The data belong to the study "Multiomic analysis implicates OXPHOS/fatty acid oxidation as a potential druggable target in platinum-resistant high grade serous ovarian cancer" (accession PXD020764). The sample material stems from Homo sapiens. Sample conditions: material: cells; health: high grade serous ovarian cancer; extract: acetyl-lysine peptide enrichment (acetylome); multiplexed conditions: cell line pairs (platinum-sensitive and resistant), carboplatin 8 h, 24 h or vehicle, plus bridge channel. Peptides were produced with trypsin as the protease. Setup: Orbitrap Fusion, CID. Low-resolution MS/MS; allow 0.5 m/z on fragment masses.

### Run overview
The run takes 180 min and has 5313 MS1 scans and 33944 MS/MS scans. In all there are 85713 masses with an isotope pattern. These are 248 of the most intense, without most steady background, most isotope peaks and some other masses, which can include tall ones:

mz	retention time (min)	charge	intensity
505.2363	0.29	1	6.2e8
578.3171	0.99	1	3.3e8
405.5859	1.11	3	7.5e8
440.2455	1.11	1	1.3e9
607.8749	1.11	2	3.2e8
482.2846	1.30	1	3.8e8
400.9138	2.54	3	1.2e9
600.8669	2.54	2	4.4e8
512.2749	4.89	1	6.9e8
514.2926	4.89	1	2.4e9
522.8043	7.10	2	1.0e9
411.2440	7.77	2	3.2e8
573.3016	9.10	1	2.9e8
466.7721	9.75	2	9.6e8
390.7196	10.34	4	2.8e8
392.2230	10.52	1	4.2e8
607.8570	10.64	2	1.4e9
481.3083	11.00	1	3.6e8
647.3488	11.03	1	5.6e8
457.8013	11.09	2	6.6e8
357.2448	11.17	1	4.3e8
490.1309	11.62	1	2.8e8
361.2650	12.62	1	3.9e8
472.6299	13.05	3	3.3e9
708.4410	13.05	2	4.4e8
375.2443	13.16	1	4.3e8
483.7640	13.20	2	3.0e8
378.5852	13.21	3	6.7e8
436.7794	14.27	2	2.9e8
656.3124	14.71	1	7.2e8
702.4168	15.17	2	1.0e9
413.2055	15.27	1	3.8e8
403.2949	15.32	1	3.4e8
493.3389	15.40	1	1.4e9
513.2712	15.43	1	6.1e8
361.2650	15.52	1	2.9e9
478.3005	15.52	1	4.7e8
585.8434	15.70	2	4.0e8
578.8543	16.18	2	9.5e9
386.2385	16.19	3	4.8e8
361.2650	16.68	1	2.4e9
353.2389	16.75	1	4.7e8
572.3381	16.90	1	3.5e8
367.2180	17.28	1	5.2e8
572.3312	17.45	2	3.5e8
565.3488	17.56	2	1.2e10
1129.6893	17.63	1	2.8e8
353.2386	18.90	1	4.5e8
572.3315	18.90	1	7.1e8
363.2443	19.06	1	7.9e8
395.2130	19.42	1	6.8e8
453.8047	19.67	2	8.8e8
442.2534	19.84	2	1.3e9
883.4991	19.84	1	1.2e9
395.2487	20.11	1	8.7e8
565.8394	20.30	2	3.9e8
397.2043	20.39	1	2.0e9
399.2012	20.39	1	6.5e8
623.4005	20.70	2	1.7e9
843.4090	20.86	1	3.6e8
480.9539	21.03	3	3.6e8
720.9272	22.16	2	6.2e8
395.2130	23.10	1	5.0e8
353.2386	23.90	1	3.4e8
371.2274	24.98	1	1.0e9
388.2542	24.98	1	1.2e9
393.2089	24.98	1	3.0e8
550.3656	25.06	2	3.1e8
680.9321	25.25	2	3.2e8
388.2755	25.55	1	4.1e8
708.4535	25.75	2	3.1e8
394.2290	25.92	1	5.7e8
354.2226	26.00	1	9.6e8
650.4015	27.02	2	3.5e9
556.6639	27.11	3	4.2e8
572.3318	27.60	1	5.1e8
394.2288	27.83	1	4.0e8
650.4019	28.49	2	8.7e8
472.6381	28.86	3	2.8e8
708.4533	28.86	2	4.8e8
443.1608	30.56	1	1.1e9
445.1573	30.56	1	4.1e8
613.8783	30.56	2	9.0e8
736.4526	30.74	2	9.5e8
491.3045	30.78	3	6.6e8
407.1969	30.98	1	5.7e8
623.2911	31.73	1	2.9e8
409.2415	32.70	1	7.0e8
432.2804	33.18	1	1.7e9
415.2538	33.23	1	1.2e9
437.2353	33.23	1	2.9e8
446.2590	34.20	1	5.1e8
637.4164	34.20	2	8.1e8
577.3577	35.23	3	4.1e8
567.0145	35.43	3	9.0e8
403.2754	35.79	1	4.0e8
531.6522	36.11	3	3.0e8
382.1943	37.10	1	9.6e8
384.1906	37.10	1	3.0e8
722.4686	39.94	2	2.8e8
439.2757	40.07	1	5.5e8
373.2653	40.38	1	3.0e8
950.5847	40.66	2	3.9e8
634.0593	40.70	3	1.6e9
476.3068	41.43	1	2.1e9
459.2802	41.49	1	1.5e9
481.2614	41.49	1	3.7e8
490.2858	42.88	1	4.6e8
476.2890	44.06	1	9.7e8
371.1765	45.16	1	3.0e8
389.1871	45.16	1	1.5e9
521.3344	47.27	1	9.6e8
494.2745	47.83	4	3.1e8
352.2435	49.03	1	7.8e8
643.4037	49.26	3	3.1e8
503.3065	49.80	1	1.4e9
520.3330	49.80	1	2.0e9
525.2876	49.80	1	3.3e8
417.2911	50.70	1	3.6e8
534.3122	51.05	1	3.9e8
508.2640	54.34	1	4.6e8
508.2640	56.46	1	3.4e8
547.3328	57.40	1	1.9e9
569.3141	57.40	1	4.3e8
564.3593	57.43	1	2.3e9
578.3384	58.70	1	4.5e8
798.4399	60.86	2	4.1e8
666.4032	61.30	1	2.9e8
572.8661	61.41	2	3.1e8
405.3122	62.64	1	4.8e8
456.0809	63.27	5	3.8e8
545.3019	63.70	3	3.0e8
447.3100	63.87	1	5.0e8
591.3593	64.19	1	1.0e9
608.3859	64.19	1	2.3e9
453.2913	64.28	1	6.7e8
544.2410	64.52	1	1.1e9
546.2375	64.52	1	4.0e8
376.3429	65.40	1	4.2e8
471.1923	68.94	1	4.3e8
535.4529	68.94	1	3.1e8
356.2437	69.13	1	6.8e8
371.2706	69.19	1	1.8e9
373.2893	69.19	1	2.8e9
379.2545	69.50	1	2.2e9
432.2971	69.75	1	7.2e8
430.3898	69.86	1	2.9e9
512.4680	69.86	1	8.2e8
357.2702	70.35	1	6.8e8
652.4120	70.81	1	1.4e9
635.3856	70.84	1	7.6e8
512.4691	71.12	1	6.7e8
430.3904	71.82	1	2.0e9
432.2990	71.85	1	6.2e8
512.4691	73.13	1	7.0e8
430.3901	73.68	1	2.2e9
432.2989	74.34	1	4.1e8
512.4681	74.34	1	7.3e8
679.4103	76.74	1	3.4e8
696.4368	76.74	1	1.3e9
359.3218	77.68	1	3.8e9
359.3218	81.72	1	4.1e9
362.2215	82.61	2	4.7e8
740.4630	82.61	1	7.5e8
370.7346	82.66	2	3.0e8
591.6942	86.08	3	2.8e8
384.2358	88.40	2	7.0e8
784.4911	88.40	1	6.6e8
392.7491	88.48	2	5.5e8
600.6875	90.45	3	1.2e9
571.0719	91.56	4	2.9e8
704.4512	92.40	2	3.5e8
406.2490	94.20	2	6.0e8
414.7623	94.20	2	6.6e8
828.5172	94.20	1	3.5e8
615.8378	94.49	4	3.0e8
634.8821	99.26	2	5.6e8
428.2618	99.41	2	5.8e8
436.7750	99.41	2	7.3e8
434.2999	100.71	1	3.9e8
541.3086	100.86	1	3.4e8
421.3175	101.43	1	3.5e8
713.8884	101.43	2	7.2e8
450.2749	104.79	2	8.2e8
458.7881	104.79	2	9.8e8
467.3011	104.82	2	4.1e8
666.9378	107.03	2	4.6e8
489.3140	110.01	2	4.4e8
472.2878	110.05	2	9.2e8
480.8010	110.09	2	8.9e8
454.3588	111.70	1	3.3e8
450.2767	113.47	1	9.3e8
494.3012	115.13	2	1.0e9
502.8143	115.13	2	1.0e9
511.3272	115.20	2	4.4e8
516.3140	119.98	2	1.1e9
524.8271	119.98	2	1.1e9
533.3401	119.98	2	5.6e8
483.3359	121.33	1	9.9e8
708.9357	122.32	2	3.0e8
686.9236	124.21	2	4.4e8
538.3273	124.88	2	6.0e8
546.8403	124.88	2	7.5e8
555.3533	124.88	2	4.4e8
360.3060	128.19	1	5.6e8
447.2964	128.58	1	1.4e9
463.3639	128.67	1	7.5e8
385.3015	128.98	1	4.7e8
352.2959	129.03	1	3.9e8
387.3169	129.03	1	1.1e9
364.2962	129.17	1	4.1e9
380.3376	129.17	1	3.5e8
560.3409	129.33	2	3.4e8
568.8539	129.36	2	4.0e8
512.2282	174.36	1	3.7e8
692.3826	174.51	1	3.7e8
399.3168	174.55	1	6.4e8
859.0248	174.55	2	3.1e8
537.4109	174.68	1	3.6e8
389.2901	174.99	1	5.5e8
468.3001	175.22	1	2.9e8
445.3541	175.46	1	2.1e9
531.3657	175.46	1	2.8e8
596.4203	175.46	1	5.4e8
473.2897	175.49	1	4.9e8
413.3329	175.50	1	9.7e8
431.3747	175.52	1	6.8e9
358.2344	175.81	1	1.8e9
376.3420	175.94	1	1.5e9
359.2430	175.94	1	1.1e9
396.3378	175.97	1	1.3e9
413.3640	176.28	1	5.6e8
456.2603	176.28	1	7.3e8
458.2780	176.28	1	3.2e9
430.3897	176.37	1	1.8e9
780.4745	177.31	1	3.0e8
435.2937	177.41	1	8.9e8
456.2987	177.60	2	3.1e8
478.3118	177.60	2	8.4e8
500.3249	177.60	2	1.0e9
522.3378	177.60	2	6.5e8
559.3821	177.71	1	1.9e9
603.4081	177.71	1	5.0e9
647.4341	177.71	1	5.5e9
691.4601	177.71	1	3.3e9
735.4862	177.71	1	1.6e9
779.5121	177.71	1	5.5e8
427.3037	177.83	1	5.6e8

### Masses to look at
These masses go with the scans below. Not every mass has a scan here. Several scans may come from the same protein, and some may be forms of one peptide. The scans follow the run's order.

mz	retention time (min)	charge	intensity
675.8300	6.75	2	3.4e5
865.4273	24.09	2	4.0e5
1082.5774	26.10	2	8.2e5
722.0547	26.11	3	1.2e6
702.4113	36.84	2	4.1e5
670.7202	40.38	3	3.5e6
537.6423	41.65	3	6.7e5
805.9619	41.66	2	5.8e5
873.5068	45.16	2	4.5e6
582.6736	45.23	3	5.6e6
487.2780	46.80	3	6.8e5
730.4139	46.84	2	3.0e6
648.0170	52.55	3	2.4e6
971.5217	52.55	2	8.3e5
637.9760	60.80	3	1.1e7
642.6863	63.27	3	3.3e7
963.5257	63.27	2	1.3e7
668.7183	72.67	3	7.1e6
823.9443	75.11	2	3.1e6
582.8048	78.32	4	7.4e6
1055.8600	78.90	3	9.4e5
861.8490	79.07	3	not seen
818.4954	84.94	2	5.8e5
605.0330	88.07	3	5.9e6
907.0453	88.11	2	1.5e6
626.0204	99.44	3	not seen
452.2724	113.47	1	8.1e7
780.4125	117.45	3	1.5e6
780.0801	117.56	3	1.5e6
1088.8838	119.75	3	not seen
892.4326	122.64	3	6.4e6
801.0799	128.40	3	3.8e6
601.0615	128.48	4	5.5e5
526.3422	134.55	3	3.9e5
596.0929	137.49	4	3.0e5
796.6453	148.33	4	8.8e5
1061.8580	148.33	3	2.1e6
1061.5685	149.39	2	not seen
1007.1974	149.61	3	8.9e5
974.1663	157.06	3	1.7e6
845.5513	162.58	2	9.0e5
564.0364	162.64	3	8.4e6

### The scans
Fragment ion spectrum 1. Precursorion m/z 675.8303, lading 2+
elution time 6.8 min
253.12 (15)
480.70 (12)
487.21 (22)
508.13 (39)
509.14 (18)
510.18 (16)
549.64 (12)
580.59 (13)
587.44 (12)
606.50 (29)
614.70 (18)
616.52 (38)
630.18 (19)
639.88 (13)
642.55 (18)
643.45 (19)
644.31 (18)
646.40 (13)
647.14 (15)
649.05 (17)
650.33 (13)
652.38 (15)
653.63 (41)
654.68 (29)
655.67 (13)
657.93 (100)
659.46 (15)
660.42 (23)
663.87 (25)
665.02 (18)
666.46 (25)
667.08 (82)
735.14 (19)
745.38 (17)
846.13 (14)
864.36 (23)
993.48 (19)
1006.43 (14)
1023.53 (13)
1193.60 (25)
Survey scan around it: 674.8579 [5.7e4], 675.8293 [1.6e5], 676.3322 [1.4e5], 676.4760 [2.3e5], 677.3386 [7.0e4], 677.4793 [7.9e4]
Top hit: (tmt)-QEEETC(cam)K(ac)R (99%)
From: Remodeling and spacing factor 1 (RSF1, Q96T23)
Labelled peaks: 487.21 (b_2) | 606.50 (y_4) | 616.52 (b_3) | 667.08 (precursor-H2O²⁺) | 735.14 (y_5) | 745.38 (b_4) | 864.36 (y_6) | 993.48 (y_7) | 1006.43 (b_6)

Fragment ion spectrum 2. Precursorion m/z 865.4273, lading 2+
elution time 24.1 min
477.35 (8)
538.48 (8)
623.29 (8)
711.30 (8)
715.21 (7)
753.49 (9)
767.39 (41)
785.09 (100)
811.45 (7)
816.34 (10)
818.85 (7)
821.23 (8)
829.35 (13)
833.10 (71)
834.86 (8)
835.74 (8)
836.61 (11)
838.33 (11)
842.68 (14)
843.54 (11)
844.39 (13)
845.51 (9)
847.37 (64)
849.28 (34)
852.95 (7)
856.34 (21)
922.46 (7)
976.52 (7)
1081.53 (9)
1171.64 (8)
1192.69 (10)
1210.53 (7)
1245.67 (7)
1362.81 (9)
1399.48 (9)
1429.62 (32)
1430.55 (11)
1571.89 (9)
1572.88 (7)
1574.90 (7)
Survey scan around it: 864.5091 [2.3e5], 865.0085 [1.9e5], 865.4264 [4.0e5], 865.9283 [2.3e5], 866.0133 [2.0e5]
Top hit: (tmt)-APSPEK(ac)AEEESER (99%)
From: Asparagine synthetase [glutamine-hydrolyzing] (ASNS, P08243)
Labelled peaks: 623.29 (y_10²⁺) | 711.30 (b_5) | 715.21 (y_12²⁺) | 849.28 (y_7) | 856.34 (precursor-H2O²⁺) | 1081.53 (b_8) | 1192.69 (b_9-H2O) | 1210.53 (b_9) | 1245.67 (y_10) | 1429.62 (y_12) | 1430.55 (y_12 M+1)

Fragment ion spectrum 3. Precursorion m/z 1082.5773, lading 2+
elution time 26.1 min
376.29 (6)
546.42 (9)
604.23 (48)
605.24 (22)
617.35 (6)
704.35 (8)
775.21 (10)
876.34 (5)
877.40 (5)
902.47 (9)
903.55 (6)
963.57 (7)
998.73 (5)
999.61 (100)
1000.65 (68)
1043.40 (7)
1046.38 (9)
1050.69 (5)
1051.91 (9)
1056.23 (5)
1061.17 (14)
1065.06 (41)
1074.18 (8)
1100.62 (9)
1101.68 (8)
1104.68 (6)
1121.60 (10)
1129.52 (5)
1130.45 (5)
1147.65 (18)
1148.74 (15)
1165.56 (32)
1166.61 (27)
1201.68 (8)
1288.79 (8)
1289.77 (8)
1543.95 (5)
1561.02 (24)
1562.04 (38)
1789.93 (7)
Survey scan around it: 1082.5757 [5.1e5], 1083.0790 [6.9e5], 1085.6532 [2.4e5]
Top hit: (tmt)-SATDGNTSTTPPTSAK(ac)K(tmt) (99%)
From: Cullin-4B (CUL4B, Q13620)
Labelled peaks: 376.29 (y_1) | 546.42 (y_2) | 604.23 (b_4) | 605.24 (b_4 M+1) | 617.35 (y_3) | 704.35 (y_4) | 775.21 (b_6) | 876.34 (b_7) | 902.47 (y_6) | 903.55 (y_6 M+1) | 963.57 (b_8) | 999.61 (y_7) | 1000.65 (y_7 M+1) | 1046.38 (b_9-H2O) | 1100.62 (y_8) | 1147.65 (b_10-H2O) | 1148.74 (b_10-H2O M+1) | 1165.56 (b_10) | 1166.61 (b_10 M+1) | 1201.68 (y_9) | 1288.79 (y_10) | 1289.77 (y_10 M+1) | 1543.95 (y_13-NH3) | 1561.02 (y_13)

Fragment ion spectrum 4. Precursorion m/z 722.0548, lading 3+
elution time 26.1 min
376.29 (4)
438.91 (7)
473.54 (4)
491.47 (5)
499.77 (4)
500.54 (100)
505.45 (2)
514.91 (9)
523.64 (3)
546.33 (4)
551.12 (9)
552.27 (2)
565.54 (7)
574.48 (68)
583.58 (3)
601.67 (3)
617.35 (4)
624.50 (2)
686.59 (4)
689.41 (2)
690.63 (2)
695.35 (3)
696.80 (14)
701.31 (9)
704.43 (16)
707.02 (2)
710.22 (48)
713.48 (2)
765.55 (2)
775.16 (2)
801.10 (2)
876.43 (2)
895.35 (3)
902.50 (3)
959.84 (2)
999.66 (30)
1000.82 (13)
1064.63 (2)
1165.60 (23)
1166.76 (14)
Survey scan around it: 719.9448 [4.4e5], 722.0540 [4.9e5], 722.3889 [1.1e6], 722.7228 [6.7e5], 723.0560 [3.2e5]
The same neutral mass as scan 3, at another charge and at about the same time. The peaks in common include that scan's b_7, b_10, y_1, y_2, y_3, y_4, y_6 and y_7.
Top hit: (tmt)-SATDGNTSTTPPTSAK(ac)K(tmt) (99%)
From: Cullin-4B (CUL4B, Q13620)
Labelled peaks: 376.29 (y_1) | 500.54 (y_7²⁺) | 546.33 (y_2) | 551.12 (y_8²⁺) | 574.48 (b_10-H2O²⁺) | 617.35 (y_3) | 695.35 (y_11²⁺) | 704.43 (y_4) | 876.43 (b_7) | 902.50 (y_6) | 999.66 (y_7) | 1000.82 (y_7 M+1) | 1064.63 (b_9) | 1165.60 (b_10) | 1166.76 (b_10 M+1)

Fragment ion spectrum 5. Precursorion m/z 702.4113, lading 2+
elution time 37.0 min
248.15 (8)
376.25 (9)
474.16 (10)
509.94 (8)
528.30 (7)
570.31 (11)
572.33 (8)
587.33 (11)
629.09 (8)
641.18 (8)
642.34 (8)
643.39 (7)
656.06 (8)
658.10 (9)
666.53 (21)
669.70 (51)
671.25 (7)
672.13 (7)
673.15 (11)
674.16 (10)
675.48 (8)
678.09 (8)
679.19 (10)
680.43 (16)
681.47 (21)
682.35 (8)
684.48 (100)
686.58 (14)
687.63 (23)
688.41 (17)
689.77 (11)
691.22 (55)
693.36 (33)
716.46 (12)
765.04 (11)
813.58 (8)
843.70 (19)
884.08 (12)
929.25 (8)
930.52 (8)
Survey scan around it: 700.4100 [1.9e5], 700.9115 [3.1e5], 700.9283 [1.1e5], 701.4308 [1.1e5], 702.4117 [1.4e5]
Top hit: (tmt)-EDVDK(ac)AVK(tmt) (90%)
From: Aldehyde dehydrogenase, mitochondrial (ALDH2, P05091) (or a close relative)
Labelled peaks: 376.25 (y_1) | 474.16 (b_2) | 528.30 (y_3-H2O) | 671.25 (b_4-NH3) | 693.36 (precursor-H2O²⁺) | 716.46 (y_4) | 813.58 (y_5-H2O) | 930.52 (y_6)

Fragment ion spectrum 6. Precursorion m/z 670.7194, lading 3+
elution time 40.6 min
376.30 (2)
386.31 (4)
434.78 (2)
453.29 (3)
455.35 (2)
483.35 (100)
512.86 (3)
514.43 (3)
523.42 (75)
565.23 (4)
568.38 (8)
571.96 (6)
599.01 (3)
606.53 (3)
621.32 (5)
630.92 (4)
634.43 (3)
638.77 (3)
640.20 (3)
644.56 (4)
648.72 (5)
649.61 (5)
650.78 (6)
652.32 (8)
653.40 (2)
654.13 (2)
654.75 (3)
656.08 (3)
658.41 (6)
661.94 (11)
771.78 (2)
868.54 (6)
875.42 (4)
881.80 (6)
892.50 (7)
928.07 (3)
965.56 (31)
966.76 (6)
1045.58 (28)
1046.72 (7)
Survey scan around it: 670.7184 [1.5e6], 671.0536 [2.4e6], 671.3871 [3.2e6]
Top hit: (tmt)-EPPPPQK(ac)PPPPNSK(tmt) (90%)
From: Protein ENL (MLLT1, Q03111)
Labelled peaks: 376.30 (y_1) | 434.78 (y_6²⁺) | 483.35 (y_7²⁺) | 523.42 (b_7²⁺) | 568.38 (y_8²⁺) | 571.96 (b_8²⁺) | 868.54 (y_6) | 875.42 (b_6) | 965.56 (y_7) | 966.76 (y_7 M+1) | 1045.58 (b_7) | 1046.72 (b_7 M+1)

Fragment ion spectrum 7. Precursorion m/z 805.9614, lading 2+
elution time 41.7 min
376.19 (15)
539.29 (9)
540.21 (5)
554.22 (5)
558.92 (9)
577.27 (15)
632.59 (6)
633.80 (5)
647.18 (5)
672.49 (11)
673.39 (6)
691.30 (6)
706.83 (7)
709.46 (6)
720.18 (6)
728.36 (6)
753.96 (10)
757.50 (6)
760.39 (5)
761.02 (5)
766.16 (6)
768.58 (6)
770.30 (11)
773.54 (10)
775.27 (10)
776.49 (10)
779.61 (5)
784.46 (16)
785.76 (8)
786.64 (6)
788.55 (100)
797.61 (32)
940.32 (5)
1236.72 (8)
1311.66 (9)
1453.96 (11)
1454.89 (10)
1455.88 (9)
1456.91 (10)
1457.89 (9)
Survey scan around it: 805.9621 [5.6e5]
Top hit: (tmt)-ASGNLETK(ac)YK(tmt) (99%)
From: Non-selective voltage-gated ion channel VDAC3 (VDAC3, Q9Y277)
Labelled peaks: 376.19 (y_1) | 539.29 (y_2) | 672.49 (b_5) | 673.39 (b_5 M+1) | 691.30 (y_3-H2O) | 709.46 (y_3) | 784.46 (b_6-NH3)

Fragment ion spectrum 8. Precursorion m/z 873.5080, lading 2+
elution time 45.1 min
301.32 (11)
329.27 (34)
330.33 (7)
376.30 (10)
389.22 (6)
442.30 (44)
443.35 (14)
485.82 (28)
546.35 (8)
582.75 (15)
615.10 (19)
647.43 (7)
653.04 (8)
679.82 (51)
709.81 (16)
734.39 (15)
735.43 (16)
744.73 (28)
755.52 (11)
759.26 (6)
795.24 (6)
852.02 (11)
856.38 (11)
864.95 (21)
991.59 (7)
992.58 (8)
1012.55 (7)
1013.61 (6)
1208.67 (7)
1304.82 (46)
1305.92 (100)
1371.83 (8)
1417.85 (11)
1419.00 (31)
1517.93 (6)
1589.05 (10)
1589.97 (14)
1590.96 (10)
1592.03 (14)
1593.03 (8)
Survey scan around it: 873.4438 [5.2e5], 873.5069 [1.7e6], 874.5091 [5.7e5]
Top hit: (tmt)-VLPSEQESTK(ac)K(tmt) (99%)
From: Remodeling and spacing factor 1 (RSF1, Q96T23)
Labelled peaks: 301.32 (a_1) | 329.27 (b_1) | 376.30 (y_1) | 442.30 (b_2) | 443.35 (b_2 M+1) | 546.35 (y_2) | 647.43 (y_3) | 653.04 (y_9²⁺) | 709.81 (y_10²⁺) | 734.39 (y_4) | 755.52 (b_5) | 991.59 (y_6) | 1012.55 (b_7) | 1304.82 (y_9) | 1417.85 (y_10)

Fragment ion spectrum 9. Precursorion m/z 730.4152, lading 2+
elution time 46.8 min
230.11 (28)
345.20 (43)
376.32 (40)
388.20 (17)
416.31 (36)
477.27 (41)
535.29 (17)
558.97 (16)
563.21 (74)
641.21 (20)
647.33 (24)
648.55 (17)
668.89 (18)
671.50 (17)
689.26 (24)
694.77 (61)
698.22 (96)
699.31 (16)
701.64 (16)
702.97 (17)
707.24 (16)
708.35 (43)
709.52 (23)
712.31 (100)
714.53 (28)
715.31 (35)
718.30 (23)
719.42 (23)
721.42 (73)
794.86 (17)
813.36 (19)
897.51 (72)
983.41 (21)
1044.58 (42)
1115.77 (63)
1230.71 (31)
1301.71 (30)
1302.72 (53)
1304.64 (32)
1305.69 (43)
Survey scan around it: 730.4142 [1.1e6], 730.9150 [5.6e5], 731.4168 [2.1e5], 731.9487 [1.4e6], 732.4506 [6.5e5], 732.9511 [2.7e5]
Top hit: (tmt)-DAFYSK(ac)TK(tmt) (99%)
From: MBT domain-containing protein 1 (MBTD1, Q05BQ5)
Labelled peaks: 345.20 (b_1) | 376.32 (y_1) | 388.20 (a_2) | 416.31 (b_2) | 477.27 (y_2) | 535.29 (a_3) | 563.21 (b_3) | 647.33 (y_3) | 708.35 (b_4-H2O) | 709.52 (b_4-H2O M+1) | 721.42 (precursor-H2O²⁺) | 813.36 (b_5) | 897.51 (y_5) | 983.41 (b_6) | 1044.58 (y_6) | 1115.77 (y_7)

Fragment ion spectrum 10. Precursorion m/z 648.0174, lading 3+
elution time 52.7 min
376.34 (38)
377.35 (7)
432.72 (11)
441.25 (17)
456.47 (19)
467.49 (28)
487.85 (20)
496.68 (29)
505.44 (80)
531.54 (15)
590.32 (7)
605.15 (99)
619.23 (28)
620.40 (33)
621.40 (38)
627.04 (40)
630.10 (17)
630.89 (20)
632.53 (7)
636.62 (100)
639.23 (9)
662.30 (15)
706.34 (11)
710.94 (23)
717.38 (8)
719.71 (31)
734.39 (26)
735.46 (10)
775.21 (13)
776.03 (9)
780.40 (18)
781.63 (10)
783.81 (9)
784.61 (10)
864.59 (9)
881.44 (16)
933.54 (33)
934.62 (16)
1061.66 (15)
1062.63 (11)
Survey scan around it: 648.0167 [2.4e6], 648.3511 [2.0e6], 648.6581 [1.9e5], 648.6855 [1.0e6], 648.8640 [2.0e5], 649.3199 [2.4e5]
Top hit: (tmt)-LIYSGK(ac)QM(ox)NDEK(tmt) (99%)
From: Ubiquitin-like protein NEDD8 (NEDD8, Q15843)
Labelled peaks: 376.34 (y_1) | 377.35 (y_1 M+1) | 441.25 (y_5²⁺) | 456.47 (b_2) | 467.49 (b_6²⁺) | 505.44 (y_2 or y_6²⁺) | 531.54 (b_7²⁺) | 590.32 (y_7²⁺) | 605.15 (b_8²⁺) | 620.40 (y_3) | 662.30 (y_9²⁺ or b_9²⁺) | 706.34 (b_4) | 717.38 (y_4-NH3) | 719.71 (b_10²⁺) | 734.39 (y_4) | 735.46 (y_4 M+1) | 783.81 (b_11²⁺) | 881.44 (y_5) | 933.54 (b_6) | 934.62 (b_6 M+1) | 1061.66 (b_7) | 1062.63 (b_7 M+1)

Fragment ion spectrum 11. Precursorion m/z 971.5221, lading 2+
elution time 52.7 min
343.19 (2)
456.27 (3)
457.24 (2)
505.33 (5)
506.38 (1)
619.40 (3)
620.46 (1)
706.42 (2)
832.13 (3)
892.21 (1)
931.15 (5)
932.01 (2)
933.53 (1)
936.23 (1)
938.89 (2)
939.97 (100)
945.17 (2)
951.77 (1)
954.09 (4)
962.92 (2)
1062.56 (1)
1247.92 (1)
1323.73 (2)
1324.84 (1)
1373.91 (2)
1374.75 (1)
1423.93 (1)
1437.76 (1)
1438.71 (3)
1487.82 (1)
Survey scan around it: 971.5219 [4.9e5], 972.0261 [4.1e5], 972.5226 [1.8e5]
The same neutral mass as scan 10, at another charge and at about the same time. The peaks in common include scan 10's b_2, b_4 and b_6.
Top hit: (tmt)-LIYSGK(ac)QM(ox)NDEK(tmt) (90%)
From: Ubiquitin-like protein NEDD8 (NEDD8, Q15843)
Labelled peaks: 456.27 (b_2) | 505.33 (y_2) | 506.38 (y_2 M+1) | 619.40 (b_3) | 706.42 (b_4) | 933.53 (b_6) | 1437.76 (b_10)

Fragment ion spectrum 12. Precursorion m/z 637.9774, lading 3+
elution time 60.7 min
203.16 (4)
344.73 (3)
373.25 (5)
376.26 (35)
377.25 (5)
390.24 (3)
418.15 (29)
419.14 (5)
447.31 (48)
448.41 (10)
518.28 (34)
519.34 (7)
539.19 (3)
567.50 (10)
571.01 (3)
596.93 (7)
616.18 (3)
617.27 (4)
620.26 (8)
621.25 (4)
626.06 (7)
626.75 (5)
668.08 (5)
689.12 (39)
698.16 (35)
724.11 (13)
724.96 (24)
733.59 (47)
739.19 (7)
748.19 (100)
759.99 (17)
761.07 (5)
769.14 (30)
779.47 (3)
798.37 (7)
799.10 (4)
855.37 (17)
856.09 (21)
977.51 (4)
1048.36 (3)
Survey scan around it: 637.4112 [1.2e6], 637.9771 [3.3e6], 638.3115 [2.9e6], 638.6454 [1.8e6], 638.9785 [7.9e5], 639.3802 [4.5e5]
Top hit: (ac)-C(cam)NTPTYC(cam)DLGK(ac)AAK(tmt) (99%)
From: Non-selective voltage-gated ion channel VDAC3 (VDAC3, Q9Y277)
Labelled peaks: 203.16 (b_1) | 344.73 (y_4²⁺) | 376.26 (y_1) | 377.25 (y_1 M+1) | 418.15 (b_3) | 419.14 (b_3 M+1) | 447.31 (y_2) | 448.41 (y_2 M+1) | 518.28 (y_3) | 519.34 (y_3 M+1) | 567.50 (y_8²⁺) | 616.18 (b_5) | 698.16 (b_11²⁺) | 724.11 (b_12-H2O²⁺) | 733.59 (b_12²⁺) | 748.19 (y_11²⁺) | 759.99 (b_13-H2O²⁺) | 769.14 (b_13²⁺) | 779.47 (b_6) | 798.37 (y_12²⁺) | 855.37 (y_13²⁺)

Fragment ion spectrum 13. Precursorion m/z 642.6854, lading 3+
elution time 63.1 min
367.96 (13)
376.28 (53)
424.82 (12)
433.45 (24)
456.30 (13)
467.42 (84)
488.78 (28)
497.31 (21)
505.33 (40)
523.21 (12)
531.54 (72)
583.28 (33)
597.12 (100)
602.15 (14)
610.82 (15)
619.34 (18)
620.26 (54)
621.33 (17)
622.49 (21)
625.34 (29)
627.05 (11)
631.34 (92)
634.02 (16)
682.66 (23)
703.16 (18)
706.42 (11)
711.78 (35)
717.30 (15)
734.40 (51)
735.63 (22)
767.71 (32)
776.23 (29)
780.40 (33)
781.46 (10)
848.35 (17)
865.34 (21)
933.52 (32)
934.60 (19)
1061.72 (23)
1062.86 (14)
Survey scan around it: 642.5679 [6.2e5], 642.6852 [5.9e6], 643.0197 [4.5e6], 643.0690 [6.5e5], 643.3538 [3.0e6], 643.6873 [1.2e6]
Relative to scan 11, the neutral mass is about 16.00 Da lighter. Recurring here: scan 11's b_2, b_3, b_4, b_6 and y_2.
Top hit: (tmt)-LIYSGK(ac)QMNDEK(tmt) (99%)
From: Ubiquitin-like protein NEDD8 (NEDD8, Q15843)
Labelled peaks: 367.96 (y_4²⁺) | 376.28 (y_1) | 433.45 (y_5²⁺) | 456.30 (b_2) | 467.42 (b_6²⁺) | 497.31 (y_6²⁺) | 505.33 (y_2) | 531.54 (b_7²⁺) | 597.12 (b_8²⁺) | 610.82 (y_8²⁺) | 619.34 (b_3) | 620.26 (y_3) | 621.33 (y_3 M+1) | 706.42 (b_4) | 711.78 (b_10²⁺) | 734.40 (y_4) | 776.23 (b_11²⁺) | 865.34 (y_5) | 933.52 (b_6) | 934.60 (b_6 M+1) | 1061.72 (b_7) | 1062.86 (b_7 M+1)

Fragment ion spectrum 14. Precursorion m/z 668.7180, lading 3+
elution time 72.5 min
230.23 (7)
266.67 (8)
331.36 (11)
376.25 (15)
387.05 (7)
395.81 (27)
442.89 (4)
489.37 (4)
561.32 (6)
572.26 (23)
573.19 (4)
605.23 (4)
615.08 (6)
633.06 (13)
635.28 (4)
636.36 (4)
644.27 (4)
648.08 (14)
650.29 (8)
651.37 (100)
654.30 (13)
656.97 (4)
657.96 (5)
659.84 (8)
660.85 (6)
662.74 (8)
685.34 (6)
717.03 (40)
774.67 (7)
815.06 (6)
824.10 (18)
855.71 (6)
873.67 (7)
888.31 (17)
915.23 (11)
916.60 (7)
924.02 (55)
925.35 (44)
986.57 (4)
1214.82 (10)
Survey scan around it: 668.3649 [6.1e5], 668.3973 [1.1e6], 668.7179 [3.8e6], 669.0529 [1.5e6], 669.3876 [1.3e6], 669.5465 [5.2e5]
Top hit: (tmt)-GK(ac)DISTILDEERK(tmt) (99%)
From: Remodeling and spacing factor 1 (RSF1, Q96T23)
Labelled peaks: 266.67 (y_2²⁺) | 331.36 (y_3²⁺) | 376.25 (y_1) | 395.81 (y_4²⁺) | 572.26 (b_3) | 573.19 (b_3 M+1) | 651.37 (y_9-H2O²⁺) | 662.74 (precursor-H2O³⁺) | 685.34 (b_4) | 717.03 (y_10²⁺) | 774.67 (y_11²⁺) | 815.06 (b_12²⁺) | 873.67 (b_6) | 986.57 (b_7) | 1214.82 (b_9)

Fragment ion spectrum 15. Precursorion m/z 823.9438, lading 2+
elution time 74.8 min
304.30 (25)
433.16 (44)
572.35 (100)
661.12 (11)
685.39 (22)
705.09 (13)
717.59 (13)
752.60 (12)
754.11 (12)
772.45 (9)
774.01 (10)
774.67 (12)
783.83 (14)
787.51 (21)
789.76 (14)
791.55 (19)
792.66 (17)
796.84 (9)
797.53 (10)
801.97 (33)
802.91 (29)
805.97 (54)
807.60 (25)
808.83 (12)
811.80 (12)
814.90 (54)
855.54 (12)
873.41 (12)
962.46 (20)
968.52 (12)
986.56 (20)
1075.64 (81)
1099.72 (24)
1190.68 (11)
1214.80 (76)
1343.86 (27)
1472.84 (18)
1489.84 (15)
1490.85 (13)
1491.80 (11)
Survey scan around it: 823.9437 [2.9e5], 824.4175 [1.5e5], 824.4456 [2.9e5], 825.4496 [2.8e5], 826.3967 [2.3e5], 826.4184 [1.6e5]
Against scan 14, the neutral mass is about 357.26 Da lighter. Recurring here: that scan's b_3, b_4, b_6, b_7 and b_9.
Top hit: (tmt)-GK(ac)DISTILDEER (99%)
From: Remodeling and spacing factor 1 (RSF1, Q96T23)
Labelled peaks: 304.30 (y_2) | 433.16 (y_3) | 572.35 (b_3) | 685.39 (b_4) | 772.45 (b_5) | 774.67 (y_6) | 814.90 (precursor-H2O²⁺) | 855.54 (b_6-H2O) | 873.41 (b_6) | 962.46 (y_8) | 968.52 (b_7-H2O) | 986.56 (b_7) | 1075.64 (y_9) | 1099.72 (b_8) | 1190.68 (y_10) | 1214.80 (b_9) | 1343.86 (b_10) | 1472.84 (b_11)

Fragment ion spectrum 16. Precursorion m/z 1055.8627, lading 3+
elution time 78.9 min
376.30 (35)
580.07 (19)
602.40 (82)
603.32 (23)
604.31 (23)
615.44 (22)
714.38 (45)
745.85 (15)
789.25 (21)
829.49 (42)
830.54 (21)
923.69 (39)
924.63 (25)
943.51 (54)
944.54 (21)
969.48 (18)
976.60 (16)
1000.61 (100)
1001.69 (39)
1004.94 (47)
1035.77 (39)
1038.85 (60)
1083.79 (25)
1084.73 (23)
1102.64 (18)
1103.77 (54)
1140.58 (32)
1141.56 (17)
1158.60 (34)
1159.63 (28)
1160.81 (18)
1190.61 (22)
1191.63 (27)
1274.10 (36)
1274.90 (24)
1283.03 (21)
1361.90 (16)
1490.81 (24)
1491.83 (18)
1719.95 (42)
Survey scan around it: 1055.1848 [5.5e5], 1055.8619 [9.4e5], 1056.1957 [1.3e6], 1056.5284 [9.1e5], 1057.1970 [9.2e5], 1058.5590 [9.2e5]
Top hit: (tmt)-ASGK(ac)VDPTYGLESSC(cam)IAGTGPDEPEK(tmt) (99%)
From: SWI/SNF complex subunit SMARCC1 (SMARCC1, Q92922)
Labelled peaks: 376.30 (y_1) | 580.07 (y_9²⁺) | 602.40 (y_3) | 603.32 (y_3 M+1) | 615.44 (b_4 or y_10²⁺) | 714.38 (b_5) | 745.85 (b_12²⁺) | 789.25 (b_13²⁺) | 829.49 (b_6) | 830.54 (b_6 M+1) | 943.51 (y_6) | 944.54 (y_6 M+1) | 969.48 (b_16²⁺) | 1000.61 (y_7) | 1001.69 (y_7 M+1) | 1004.94 (b_17²⁺) | 1083.79 (b_19²⁺) | 1140.58 (y_9-H2O) | 1158.60 (y_9) | 1159.63 (y_9 M+1) | 1190.61 (b_9) | 1283.03 (b_23²⁺)

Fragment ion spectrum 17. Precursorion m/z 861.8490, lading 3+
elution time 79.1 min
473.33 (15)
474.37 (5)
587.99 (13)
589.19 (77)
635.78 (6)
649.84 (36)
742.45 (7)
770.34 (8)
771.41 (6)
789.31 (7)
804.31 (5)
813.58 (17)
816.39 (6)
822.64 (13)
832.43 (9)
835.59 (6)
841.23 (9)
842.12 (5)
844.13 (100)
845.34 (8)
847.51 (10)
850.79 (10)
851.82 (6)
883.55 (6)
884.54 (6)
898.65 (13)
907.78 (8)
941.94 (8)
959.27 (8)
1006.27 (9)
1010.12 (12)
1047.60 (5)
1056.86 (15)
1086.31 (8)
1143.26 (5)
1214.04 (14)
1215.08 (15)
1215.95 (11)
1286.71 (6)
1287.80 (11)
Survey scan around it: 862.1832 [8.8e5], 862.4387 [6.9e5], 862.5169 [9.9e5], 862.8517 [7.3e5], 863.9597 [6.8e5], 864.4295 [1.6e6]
Top hit: (tmt)-AIENLIGK(tmt)PTEK(ac)SQTPK(tmt) (99%)
From: Remodeling and spacing factor 1 (RSF1, Q96T23)
Labelled peaks: 473.33 (y_2) | 474.37 (y_2 M+1) | 649.84 (b_8²⁺) | 742.45 (a_5) | 770.34 (b_5) | 789.31 (y_5) | 822.64 (y_10²⁺) | 850.79 (y_11²⁺) | 883.55 (b_6) | 907.78 (y_12²⁺) | 1286.71 (y_9)

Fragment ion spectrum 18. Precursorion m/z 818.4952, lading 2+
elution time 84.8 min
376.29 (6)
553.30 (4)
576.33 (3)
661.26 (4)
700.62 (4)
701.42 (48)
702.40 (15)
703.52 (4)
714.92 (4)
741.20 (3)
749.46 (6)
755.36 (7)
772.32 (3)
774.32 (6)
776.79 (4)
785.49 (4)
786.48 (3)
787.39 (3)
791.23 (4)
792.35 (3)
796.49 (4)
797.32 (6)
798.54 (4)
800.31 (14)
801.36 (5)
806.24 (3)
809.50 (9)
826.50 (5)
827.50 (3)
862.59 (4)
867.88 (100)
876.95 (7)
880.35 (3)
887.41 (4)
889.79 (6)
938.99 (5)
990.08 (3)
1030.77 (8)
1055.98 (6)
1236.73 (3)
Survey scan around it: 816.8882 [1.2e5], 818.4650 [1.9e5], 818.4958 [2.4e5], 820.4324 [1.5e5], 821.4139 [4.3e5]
Top hit: (tmt)-K(ac)FNILGTNTK(tmt) (90%)
From: Signal transducer and activator of transcription 3 (STAT3, P40763)
Labelled peaks: 376.29 (y_1) | 661.26 (b_3) | 749.46 (y_5) | 774.32 (b_4) | 809.50 (precursor-H2O²⁺) | 862.59 (y_6) | 887.41 (b_5) | 1236.73 (y_9)

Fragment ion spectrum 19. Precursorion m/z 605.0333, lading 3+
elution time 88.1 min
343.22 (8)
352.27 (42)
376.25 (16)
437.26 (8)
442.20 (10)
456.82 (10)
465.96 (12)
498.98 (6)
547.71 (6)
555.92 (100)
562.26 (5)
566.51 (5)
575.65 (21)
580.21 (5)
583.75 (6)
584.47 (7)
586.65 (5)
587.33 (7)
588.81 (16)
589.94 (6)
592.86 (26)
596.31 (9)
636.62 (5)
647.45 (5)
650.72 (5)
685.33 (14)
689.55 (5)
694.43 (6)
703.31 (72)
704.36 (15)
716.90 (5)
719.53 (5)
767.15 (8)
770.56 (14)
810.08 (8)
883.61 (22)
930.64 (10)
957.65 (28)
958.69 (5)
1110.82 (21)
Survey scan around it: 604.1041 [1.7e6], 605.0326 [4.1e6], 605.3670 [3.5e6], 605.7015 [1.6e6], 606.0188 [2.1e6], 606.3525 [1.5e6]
Against scan 17, the neutral mass is about 770.45 Da lighter. The peaks in common include that scan's b_5 and b_6. Moved by the same mass, divided by the ion's charge: that scan's y_11²⁺ to 465.96 (y_6²⁺ here).
Top hit: (tmt)-AIENLIGK(ac)PTEK(tmt) (90%)
From: Remodeling and spacing factor 1 (RSF1, Q96T23)
Labelled peaks: 352.27 (y_4²⁺) | 376.25 (y_1) | 442.20 (b_6²⁺) | 456.82 (y_6-H2O²⁺) | 465.96 (y_6²⁺) | 555.92 (b_8²⁺) | 685.33 (y_4-H2O) | 703.31 (y_4) | 704.36 (y_4 M+1) | 719.53 (b_11²⁺) | 770.56 (b_5) | 883.61 (b_6) | 930.64 (y_6) | 1110.82 (b_8)

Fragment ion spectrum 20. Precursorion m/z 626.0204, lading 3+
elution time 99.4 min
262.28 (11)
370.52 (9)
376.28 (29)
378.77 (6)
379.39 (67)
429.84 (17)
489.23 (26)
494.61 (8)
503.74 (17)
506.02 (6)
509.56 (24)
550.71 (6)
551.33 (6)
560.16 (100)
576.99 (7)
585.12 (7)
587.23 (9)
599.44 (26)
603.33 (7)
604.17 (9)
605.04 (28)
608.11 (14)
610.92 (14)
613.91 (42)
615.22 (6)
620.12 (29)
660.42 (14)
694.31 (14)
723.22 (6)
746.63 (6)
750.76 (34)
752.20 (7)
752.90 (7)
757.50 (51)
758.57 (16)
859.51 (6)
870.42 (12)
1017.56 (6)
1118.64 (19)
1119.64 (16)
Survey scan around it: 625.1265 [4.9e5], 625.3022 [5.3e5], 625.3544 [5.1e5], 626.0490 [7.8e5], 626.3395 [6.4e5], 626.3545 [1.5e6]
Top hit: (tmt)-GTAYTFFTPGNLK(tmt) via the M+1 peak (90%)
From: Probable ATP-dependent RNA helicase DDX17 (DDX17, Q92841)
Labelled peaks: 376.28 (y_1) | 379.39 (y_5²⁺) | 429.84 (y_6²⁺) | 489.23 (y_2) | 503.74 (y_7²⁺) | 509.56 (b_7²⁺) | 550.71 (b_8-H2O²⁺) | 560.16 (b_8²⁺) | 576.99 (y_8²⁺) | 599.44 (b_9-H2O²⁺) | 603.33 (y_3) | 660.42 (y_4) | 694.31 (b_11²⁺) | 750.76 (b_12²⁺) | 757.50 (y_5) | 758.57 (y_5 M+1) | 870.42 (b_6) | 1017.56 (b_7) | 1118.64 (b_8) | 1119.64 (b_8 M+1)

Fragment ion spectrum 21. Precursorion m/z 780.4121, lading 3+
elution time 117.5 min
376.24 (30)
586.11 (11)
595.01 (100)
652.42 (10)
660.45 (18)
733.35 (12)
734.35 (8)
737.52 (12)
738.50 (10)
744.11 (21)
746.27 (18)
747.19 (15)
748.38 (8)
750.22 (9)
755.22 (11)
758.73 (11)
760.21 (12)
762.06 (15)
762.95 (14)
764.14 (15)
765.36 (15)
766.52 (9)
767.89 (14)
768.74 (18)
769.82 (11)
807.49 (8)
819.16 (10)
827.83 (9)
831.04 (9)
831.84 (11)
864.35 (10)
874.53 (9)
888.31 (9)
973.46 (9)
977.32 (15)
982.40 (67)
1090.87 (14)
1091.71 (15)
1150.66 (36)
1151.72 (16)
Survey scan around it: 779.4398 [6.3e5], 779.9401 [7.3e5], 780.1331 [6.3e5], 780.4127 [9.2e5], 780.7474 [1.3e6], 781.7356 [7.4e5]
Top hit: (tmt)-FMADIDLDPGC(cam)TLNK(ac)K(tmt) via the M+1 peak (90%)
From: Threonine--tRNA ligase 1, cytoplasmic (TARS1, P26639)
Labelled peaks: 376.24 (y_1) | 595.01 (y_8²⁺) | 652.42 (y_9²⁺) | 660.45 (y_3) | 807.49 (b_5) | 831.04 (b_13-H2O²⁺) | 874.53 (y_5) | 982.40 (b_15²⁺) | 1091.71 (y_7) | 1150.66 (b_8) | 1151.72 (b_8 M+1)

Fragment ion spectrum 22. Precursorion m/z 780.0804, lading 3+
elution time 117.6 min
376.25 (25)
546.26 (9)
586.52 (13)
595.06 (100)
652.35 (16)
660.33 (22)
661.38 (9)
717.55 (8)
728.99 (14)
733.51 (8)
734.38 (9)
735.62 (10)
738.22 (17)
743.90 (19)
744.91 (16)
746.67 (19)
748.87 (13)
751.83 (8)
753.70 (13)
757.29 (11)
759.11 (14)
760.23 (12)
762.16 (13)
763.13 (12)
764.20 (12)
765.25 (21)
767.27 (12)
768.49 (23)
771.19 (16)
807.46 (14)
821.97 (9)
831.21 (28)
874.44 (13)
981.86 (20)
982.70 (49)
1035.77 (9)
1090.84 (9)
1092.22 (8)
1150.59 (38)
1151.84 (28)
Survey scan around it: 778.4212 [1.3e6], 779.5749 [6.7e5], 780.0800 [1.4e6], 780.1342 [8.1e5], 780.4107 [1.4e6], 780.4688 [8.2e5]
Top hit: (tmt)-FMADIDLDPGC(cam)TLNK(ac)K(tmt) (90%)
From: Threonine--tRNA ligase 1, cytoplasmic (TARS1, P26639)
Labelled peaks: 376.25 (y_1) | 546.26 (y_2) | 595.06 (y_8²⁺) | 652.35 (y_9²⁺) | 660.33 (y_3) | 661.38 (y_3 M+1) | 807.46 (b_5) | 874.44 (y_5) | 981.86 (y_15²⁺ or b_15²⁺) | 1150.59 (b_8)

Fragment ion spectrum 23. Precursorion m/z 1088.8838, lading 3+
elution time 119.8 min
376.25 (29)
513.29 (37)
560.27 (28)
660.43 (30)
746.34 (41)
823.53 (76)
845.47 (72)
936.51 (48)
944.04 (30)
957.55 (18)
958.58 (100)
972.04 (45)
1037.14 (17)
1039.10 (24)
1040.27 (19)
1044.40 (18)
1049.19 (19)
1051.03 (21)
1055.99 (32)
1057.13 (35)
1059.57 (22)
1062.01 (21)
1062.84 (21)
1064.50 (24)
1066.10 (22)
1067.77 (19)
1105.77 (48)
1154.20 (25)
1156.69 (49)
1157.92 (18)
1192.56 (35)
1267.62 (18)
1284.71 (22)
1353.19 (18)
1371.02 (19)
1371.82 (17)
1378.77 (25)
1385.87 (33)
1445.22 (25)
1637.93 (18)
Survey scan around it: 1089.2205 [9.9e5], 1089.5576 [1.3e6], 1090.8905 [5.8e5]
Top hit: (tmt)-NTDSVVIFSGEGSDELTQGYIYFHK(tmt) (99%)
From: Asparagine synthetase [glutamine-hydrolyzing] (ASNS, P08243)
Labelled peaks: 376.25 (y_1) | 513.29 (y_2) | 560.27 (b_3) | 660.43 (y_3) | 746.34 (b_5) | 823.53 (y_4) | 845.47 (b_6) | 936.51 (y_5) | 944.04 (y_14²⁺) | 958.58 (b_7) | 1037.14 (y_16²⁺) | 1105.77 (b_8) | 1154.20 (y_18²⁺) | 1156.69 (y_7) | 1192.56 (b_9) | 1267.62 (y_8-NH3) | 1284.71 (y_8) | 1353.19 (y_22²⁺) | 1378.77 (b_11) | 1385.87 (y_9) | 1445.22 (b_24²⁺) | 1637.93 (b_14)

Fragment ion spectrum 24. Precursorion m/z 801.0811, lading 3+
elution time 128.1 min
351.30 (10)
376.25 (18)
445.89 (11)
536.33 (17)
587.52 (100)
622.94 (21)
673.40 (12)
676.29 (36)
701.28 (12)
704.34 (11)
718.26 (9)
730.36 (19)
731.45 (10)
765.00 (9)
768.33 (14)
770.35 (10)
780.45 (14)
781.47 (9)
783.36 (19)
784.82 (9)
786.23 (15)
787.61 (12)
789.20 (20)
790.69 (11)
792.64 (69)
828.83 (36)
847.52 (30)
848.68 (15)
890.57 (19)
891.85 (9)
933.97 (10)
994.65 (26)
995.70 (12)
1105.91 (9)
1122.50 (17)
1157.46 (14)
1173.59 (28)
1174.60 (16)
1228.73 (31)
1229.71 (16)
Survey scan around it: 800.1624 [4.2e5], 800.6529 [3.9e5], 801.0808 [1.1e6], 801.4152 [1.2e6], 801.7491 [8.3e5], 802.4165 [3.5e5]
Top hit: (tmt)-YLLVEFYAPWC(cam)GHC(cam)K(tmt) (99%)
From: Protein disulfide-isomerase (P4HB, P07237)
Labelled peaks: 376.25 (y_1) | 445.89 (y_5²⁺) | 536.33 (y_2) | 587.52 (y_7²⁺) | 622.94 (y_8²⁺) | 673.40 (y_3) | 704.34 (y_9²⁺) | 730.36 (y_4) | 731.45 (y_4 M+1) | 847.52 (b_5) | 848.68 (b_5 M+1) | 890.57 (y_5) | 891.85 (y_12²⁺) | 933.97 (b_13²⁺) | 994.65 (b_6) | 995.70 (b_6 M+1) | 1173.59 (y_7) | 1174.60 (y_7 M+1) | 1228.73 (b_8) | 1229.71 (b_8 M+1)

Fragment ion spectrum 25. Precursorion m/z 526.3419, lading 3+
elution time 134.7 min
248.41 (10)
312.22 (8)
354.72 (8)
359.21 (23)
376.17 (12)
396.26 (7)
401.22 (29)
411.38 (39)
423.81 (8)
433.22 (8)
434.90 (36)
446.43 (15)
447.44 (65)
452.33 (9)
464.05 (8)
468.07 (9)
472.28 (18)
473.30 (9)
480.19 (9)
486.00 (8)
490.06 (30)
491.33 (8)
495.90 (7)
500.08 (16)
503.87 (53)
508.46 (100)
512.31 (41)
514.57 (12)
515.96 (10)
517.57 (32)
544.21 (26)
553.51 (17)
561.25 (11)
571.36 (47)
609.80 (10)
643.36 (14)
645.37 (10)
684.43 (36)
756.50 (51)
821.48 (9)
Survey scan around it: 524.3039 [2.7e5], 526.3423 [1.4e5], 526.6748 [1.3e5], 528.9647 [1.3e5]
Top hit: (tmt)-LGGSVLHLVLALR (99%)
From: Ubiquitin-like protein NEDD8 (NEDD8, Q15843)
Labelled peaks: 312.22 (y_8³⁺) | 359.21 (y_3) | 411.38 (y_7²⁺) | 447.44 (b_7²⁺) | 468.07 (y_8²⁺) | 472.28 (y_4) | 503.87 (b_8²⁺) | 517.57 (y_9²⁺) | 544.21 (b_4) | 553.51 (b_9²⁺) | 561.25 (y_10²⁺) | 571.36 (y_5) | 609.80 (b_10²⁺) | 643.36 (b_5) | 645.37 (b_11²⁺) | 684.43 (y_6) | 756.50 (b_6) | 821.48 (y_7)

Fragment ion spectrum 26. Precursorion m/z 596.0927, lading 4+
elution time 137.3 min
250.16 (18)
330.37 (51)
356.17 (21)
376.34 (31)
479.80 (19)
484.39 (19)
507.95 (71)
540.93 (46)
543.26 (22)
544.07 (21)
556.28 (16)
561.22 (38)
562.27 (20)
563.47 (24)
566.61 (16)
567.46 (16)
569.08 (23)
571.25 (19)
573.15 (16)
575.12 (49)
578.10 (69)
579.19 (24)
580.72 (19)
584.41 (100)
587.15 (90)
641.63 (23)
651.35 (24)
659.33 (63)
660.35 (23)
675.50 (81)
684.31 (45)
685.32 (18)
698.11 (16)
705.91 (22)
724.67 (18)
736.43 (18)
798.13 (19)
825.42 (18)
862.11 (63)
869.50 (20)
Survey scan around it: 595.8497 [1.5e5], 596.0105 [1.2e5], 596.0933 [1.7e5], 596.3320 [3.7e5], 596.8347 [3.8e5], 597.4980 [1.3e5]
Top hit: (tmt)-AFYSIVGLSSLGAQVPDAK(tmt) (90%)
From: Dolichyl-diphosphooligosaccharide--protein glycosyltransferase subunit 2 (RPN2, P04844)
Labelled peaks: 330.37 (y_4²⁺) | 376.34 (y_1) | 507.95 (y_8²⁺) | 584.41 (b_9²⁺) | 651.35 (y_11²⁺) | 659.33 (y_4) | 660.35 (y_4 M+1) | 675.50 (b_11-H2O²⁺) | 684.31 (b_11²⁺) | 736.43 (y_13²⁺) | 862.11 (b_15²⁺) | 869.50 (y_6-NH3)

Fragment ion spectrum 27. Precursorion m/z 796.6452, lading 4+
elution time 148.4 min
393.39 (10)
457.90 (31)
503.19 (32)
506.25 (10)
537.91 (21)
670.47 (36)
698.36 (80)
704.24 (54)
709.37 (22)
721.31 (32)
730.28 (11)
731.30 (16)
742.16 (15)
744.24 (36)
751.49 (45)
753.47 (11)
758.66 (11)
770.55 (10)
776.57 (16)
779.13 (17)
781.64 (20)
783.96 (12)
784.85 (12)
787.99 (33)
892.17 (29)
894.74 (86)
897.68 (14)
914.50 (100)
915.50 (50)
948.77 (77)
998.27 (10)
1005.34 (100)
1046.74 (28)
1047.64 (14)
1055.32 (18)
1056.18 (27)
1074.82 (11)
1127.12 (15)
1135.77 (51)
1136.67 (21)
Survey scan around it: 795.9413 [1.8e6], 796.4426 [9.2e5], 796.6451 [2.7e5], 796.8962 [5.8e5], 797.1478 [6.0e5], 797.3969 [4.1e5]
Top hit: (tmt)-DYEFMWNPHLGYILTC(cam)PSNLGTGLR (90%)
From: Creatine kinase B-type (CKB, P12277)
Labelled peaks: 457.90 (y_9²⁺) | 503.19 (y_5) | 537.91 (y_10²⁺) | 730.28 (y_7) | 892.17 (b_12²⁺) | 914.50 (y_9) | 948.77 (b_13²⁺) | 1005.34 (b_14²⁺) | 1046.74 (b_15-H2O²⁺) | 1055.32 (b_15²⁺) | 1135.77 (b_16²⁺)

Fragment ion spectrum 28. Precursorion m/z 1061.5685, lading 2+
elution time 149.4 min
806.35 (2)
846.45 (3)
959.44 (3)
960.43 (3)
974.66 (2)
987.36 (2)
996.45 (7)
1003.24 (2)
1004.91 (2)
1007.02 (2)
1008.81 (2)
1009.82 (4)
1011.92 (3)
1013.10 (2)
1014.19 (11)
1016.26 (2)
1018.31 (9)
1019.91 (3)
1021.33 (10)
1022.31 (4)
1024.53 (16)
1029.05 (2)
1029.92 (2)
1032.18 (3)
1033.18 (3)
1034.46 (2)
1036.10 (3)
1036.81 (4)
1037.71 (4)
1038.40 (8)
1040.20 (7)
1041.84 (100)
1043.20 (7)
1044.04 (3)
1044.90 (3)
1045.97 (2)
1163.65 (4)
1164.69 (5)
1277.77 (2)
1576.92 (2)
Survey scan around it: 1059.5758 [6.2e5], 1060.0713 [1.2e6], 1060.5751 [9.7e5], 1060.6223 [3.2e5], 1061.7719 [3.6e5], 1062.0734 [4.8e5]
Top hit: (tmt)-AFVGNQLPFIGFTYYR (60%)
From: Rho-associated protein kinase 2 (ROCK2, O75116), if the peptide is right
Labelled peaks: 806.35 (y_6) | 846.45 (b_6) | 959.44 (b_7) | 1038.40 (b_8-H2O) | 1163.65 (y_9)

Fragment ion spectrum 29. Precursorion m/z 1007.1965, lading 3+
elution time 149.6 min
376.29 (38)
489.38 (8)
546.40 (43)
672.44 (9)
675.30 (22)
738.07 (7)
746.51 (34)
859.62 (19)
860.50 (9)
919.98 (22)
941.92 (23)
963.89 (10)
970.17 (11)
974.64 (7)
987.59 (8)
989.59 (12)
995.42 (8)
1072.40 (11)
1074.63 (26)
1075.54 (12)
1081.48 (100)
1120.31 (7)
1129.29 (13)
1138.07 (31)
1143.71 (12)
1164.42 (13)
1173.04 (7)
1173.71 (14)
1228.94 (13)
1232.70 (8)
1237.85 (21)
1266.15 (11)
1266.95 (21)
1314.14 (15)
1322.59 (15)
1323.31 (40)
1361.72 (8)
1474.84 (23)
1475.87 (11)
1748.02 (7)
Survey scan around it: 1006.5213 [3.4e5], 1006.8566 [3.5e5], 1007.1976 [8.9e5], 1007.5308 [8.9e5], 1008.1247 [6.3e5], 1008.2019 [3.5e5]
Top hit: (tmt)-WNTDNTLGTEISWENK(ac)LAEGLK(tmt) (99%)
From: Non-selective voltage-gated ion channel VDAC3 (VDAC3, Q9Y277)
Labelled peaks: 376.29 (y_1) | 489.38 (y_2) | 546.40 (y_3) | 738.07 (b_11²⁺) | 746.51 (y_5) | 859.62 (y_6) | 1074.63 (b_7) | 1075.54 (b_7 M+1) | 1081.48 (b_16²⁺) | 1143.71 (y_8) | 1164.42 (b_18-H2O²⁺ or b_18-NH3²⁺) | 1173.04 (b_18²⁺) | 1232.70 (b_9) | 1237.85 (b_19²⁺) | 1266.15 (b_20²⁺) | 1314.14 (b_21-H2O²⁺ or b_21-NH3²⁺) | 1322.59 (b_21²⁺) | 1361.72 (b_10) | 1474.84 (b_11) | 1475.87 (b_11 M+1) | 1748.02 (b_13)

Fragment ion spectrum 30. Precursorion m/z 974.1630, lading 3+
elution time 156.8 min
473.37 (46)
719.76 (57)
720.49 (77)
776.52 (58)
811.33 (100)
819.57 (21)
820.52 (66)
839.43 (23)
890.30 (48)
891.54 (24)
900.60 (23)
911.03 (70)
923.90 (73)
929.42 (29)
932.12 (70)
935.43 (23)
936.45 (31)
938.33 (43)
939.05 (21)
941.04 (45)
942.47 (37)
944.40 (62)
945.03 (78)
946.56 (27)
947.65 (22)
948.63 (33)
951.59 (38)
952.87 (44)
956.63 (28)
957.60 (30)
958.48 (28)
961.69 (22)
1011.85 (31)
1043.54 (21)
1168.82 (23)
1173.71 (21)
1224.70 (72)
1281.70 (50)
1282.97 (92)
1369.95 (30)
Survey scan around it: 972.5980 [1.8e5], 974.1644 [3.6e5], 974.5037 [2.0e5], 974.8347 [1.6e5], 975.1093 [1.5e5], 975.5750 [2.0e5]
Top hit: (tmt)-DQ(deam)ELYFFHELSPGSC(cam)FFLPK(tmt) (40%)
From: Threonine--tRNA ligase 1, cytoplasmic (TARS1, P26639), if the peptide is right
Labelled peaks: 473.37 (y_2) | 720.49 (b_9²⁺) | 820.52 (b_11²⁺) | 939.05 (y_14-H2O²⁺) | 941.04 (b_14²⁺) | 1173.71 (b_7) | 1281.70 (y_9)

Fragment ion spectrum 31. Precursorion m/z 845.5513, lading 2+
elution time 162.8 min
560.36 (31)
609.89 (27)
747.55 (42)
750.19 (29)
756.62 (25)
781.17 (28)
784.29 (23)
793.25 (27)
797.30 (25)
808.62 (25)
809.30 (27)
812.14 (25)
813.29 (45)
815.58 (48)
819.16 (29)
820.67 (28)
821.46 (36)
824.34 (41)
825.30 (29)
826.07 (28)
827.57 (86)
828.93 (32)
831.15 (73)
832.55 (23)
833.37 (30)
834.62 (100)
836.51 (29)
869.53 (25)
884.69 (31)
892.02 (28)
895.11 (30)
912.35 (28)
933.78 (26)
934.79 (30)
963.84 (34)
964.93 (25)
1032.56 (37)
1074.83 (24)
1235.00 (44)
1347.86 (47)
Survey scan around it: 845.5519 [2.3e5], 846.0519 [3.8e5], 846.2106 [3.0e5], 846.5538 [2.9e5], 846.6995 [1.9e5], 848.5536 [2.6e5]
Compared with scan 25, the neutral mass is about 113.08 Da heavier. Shared peaks include that scan's y_7. Shifted by that mass: scan 25's b_5 to 756.62 (b_6 here), b_6 to 869.53 (b_7 here).
Top hit: (tmt)-ILGGSVLHLVLALR (90%)
From: Ubiquitin-like protein NEDD8 (NEDD8, Q15843)
Labelled peaks: 756.62 (b_6) | 821.46 (y_7) | 836.51 (precursor-H2O²⁺) | 869.53 (b_7) | 934.79 (y_8) | 1235.00 (y_12) | 1347.86 (y_13)

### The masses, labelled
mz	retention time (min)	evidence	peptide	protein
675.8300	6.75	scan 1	(tmt)-QEEETC(cam)K(ac)R	RSF1
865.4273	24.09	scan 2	(tmt)-APSPEK(ac)AEEESER	ASNS
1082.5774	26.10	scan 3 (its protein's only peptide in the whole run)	(tmt)-SATDGNTSTTPPTSAK(ac)K(tmt)	CUL4B (rests on one peptide)
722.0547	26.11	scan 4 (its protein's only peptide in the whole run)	(tmt)-SATDGNTSTTPPTSAK(ac)K(tmt)	CUL4B (rests on one peptide)
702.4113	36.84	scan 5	(tmt)-EDVDK(ac)AVK(tmt)	ALDH2 (or a close relative)
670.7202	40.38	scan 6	(tmt)-EPPPPQK(ac)PPPPNSK(tmt)	MLLT1
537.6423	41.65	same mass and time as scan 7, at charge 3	(tmt)-ASGNLETK(ac)YK(tmt)	VDAC3
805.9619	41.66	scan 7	(tmt)-ASGNLETK(ac)YK(tmt)	VDAC3
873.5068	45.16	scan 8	(tmt)-VLPSEQESTK(ac)K(tmt)	RSF1
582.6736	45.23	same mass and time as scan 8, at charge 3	(tmt)-VLPSEQESTK(ac)K(tmt)	RSF1
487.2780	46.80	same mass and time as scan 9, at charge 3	(tmt)-DAFYSK(ac)TK(tmt)	MBTD1
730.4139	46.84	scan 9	(tmt)-DAFYSK(ac)TK(tmt)	MBTD1
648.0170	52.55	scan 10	(tmt)-LIYSGK(ac)QM(ox)NDEK(tmt)	NEDD8
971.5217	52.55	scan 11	(tmt)-LIYSGK(ac)QM(ox)NDEK(tmt)	NEDD8
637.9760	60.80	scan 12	(ac)-C(cam)NTPTYC(cam)DLGK(ac)AAK(tmt)	VDAC3
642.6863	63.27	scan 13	(tmt)-LIYSGK(ac)QMNDEK(tmt)	NEDD8
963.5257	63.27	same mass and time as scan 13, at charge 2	(tmt)-LIYSGK(ac)QMNDEK(tmt)	NEDD8
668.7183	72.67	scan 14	(tmt)-GK(ac)DISTILDEERK(tmt)	RSF1
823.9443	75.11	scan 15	(tmt)-GK(ac)DISTILDEER	RSF1
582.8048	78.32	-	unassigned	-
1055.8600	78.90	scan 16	(tmt)-ASGK(ac)VDPTYGLESSC(cam)IAGTGPDEPEK(tmt)	SMARCC1
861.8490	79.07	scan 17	(tmt)-AIENLIGK(tmt)PTEK(ac)SQTPK(tmt)	RSF1
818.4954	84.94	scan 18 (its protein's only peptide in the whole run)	(tmt)-K(ac)FNILGTNTK(tmt)	STAT3 (rests on one peptide)
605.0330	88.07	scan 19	(tmt)-AIENLIGK(ac)PTEK(tmt)	RSF1
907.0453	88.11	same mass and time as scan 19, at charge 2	(tmt)-AIENLIGK(ac)PTEK(tmt)	RSF1
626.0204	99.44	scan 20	(tmt)-GTAYTFFTPGNLK(tmt) via the M+1 peak	DDX17
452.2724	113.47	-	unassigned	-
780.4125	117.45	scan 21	(tmt)-FMADIDLDPGC(cam)TLNK(ac)K(tmt) via the M+1 peak	TARS1
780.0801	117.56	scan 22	(tmt)-FMADIDLDPGC(cam)TLNK(ac)K(tmt)	TARS1
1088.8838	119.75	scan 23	(tmt)-NTDSVVIFSGEGSDELTQGYIYFHK(tmt)	ASNS
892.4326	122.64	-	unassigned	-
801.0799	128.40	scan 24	(tmt)-YLLVEFYAPWC(cam)GHC(cam)K(tmt)	P4HB
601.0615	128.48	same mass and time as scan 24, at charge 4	(tmt)-YLLVEFYAPWC(cam)GHC(cam)K(tmt)	P4HB
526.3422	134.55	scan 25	(tmt)-LGGSVLHLVLALR	NEDD8
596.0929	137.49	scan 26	(tmt)-AFYSIVGLSSLGAQVPDAK(tmt)	RPN2
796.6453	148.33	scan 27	(tmt)-DYEFMWNPHLGYILTC(cam)PSNLGTGLR	CKB
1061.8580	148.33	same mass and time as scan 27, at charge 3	(tmt)-DYEFMWNPHLGYILTC(cam)PSNLGTGLR	CKB
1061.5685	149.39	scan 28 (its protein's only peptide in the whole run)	(tmt)-AFVGNQLPFIGFTYYR (uncertain)	ROCK2, if the peptide is right (rests on one peptide)
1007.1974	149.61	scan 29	(tmt)-WNTDNTLGTEISWENK(ac)LAEGLK(tmt)	VDAC3
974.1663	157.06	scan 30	(tmt)-DQ(deam)ELYFFHELSPGSC(cam)FFLPK(tmt) (only a guess)	TARS1, if the peptide is right
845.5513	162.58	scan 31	(tmt)-ILGGSVLHLVLALR	NEDD8
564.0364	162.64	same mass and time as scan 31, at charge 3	(tmt)-ILGGSVLHLVLALR	NEDD8

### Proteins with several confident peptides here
- Scans 1, 8, 14, 15, 17 and 19: 6 peptides of Remodeling and spacing factor 1 (RSF1, Q96T23). These scans cover residues 420-427, 1060-1072, 1329-1339 and 1379-1395 of its 1441 residues.
- Scans 2 and 23: 2 peptides of Asparagine synthetase [glutamine-hydrolyzing] (ASNS, P08243). These scans cover residues 355-392 of its 561 residues.
- Scans 7, 12 and 29: 3 peptides of Non-selective voltage-gated ion channel VDAC3 (VDAC3, Q9Y277). These scans cover residues 2-15, 54-63 and 75-96 of its 283 residues.
- Scans 10, 11, 13, 25 and 31: 3 peptides of Ubiquitin-like protein NEDD8 (NEDD8, Q15843). These scans cover residues 43-54 and 61-74 of its 81 residues.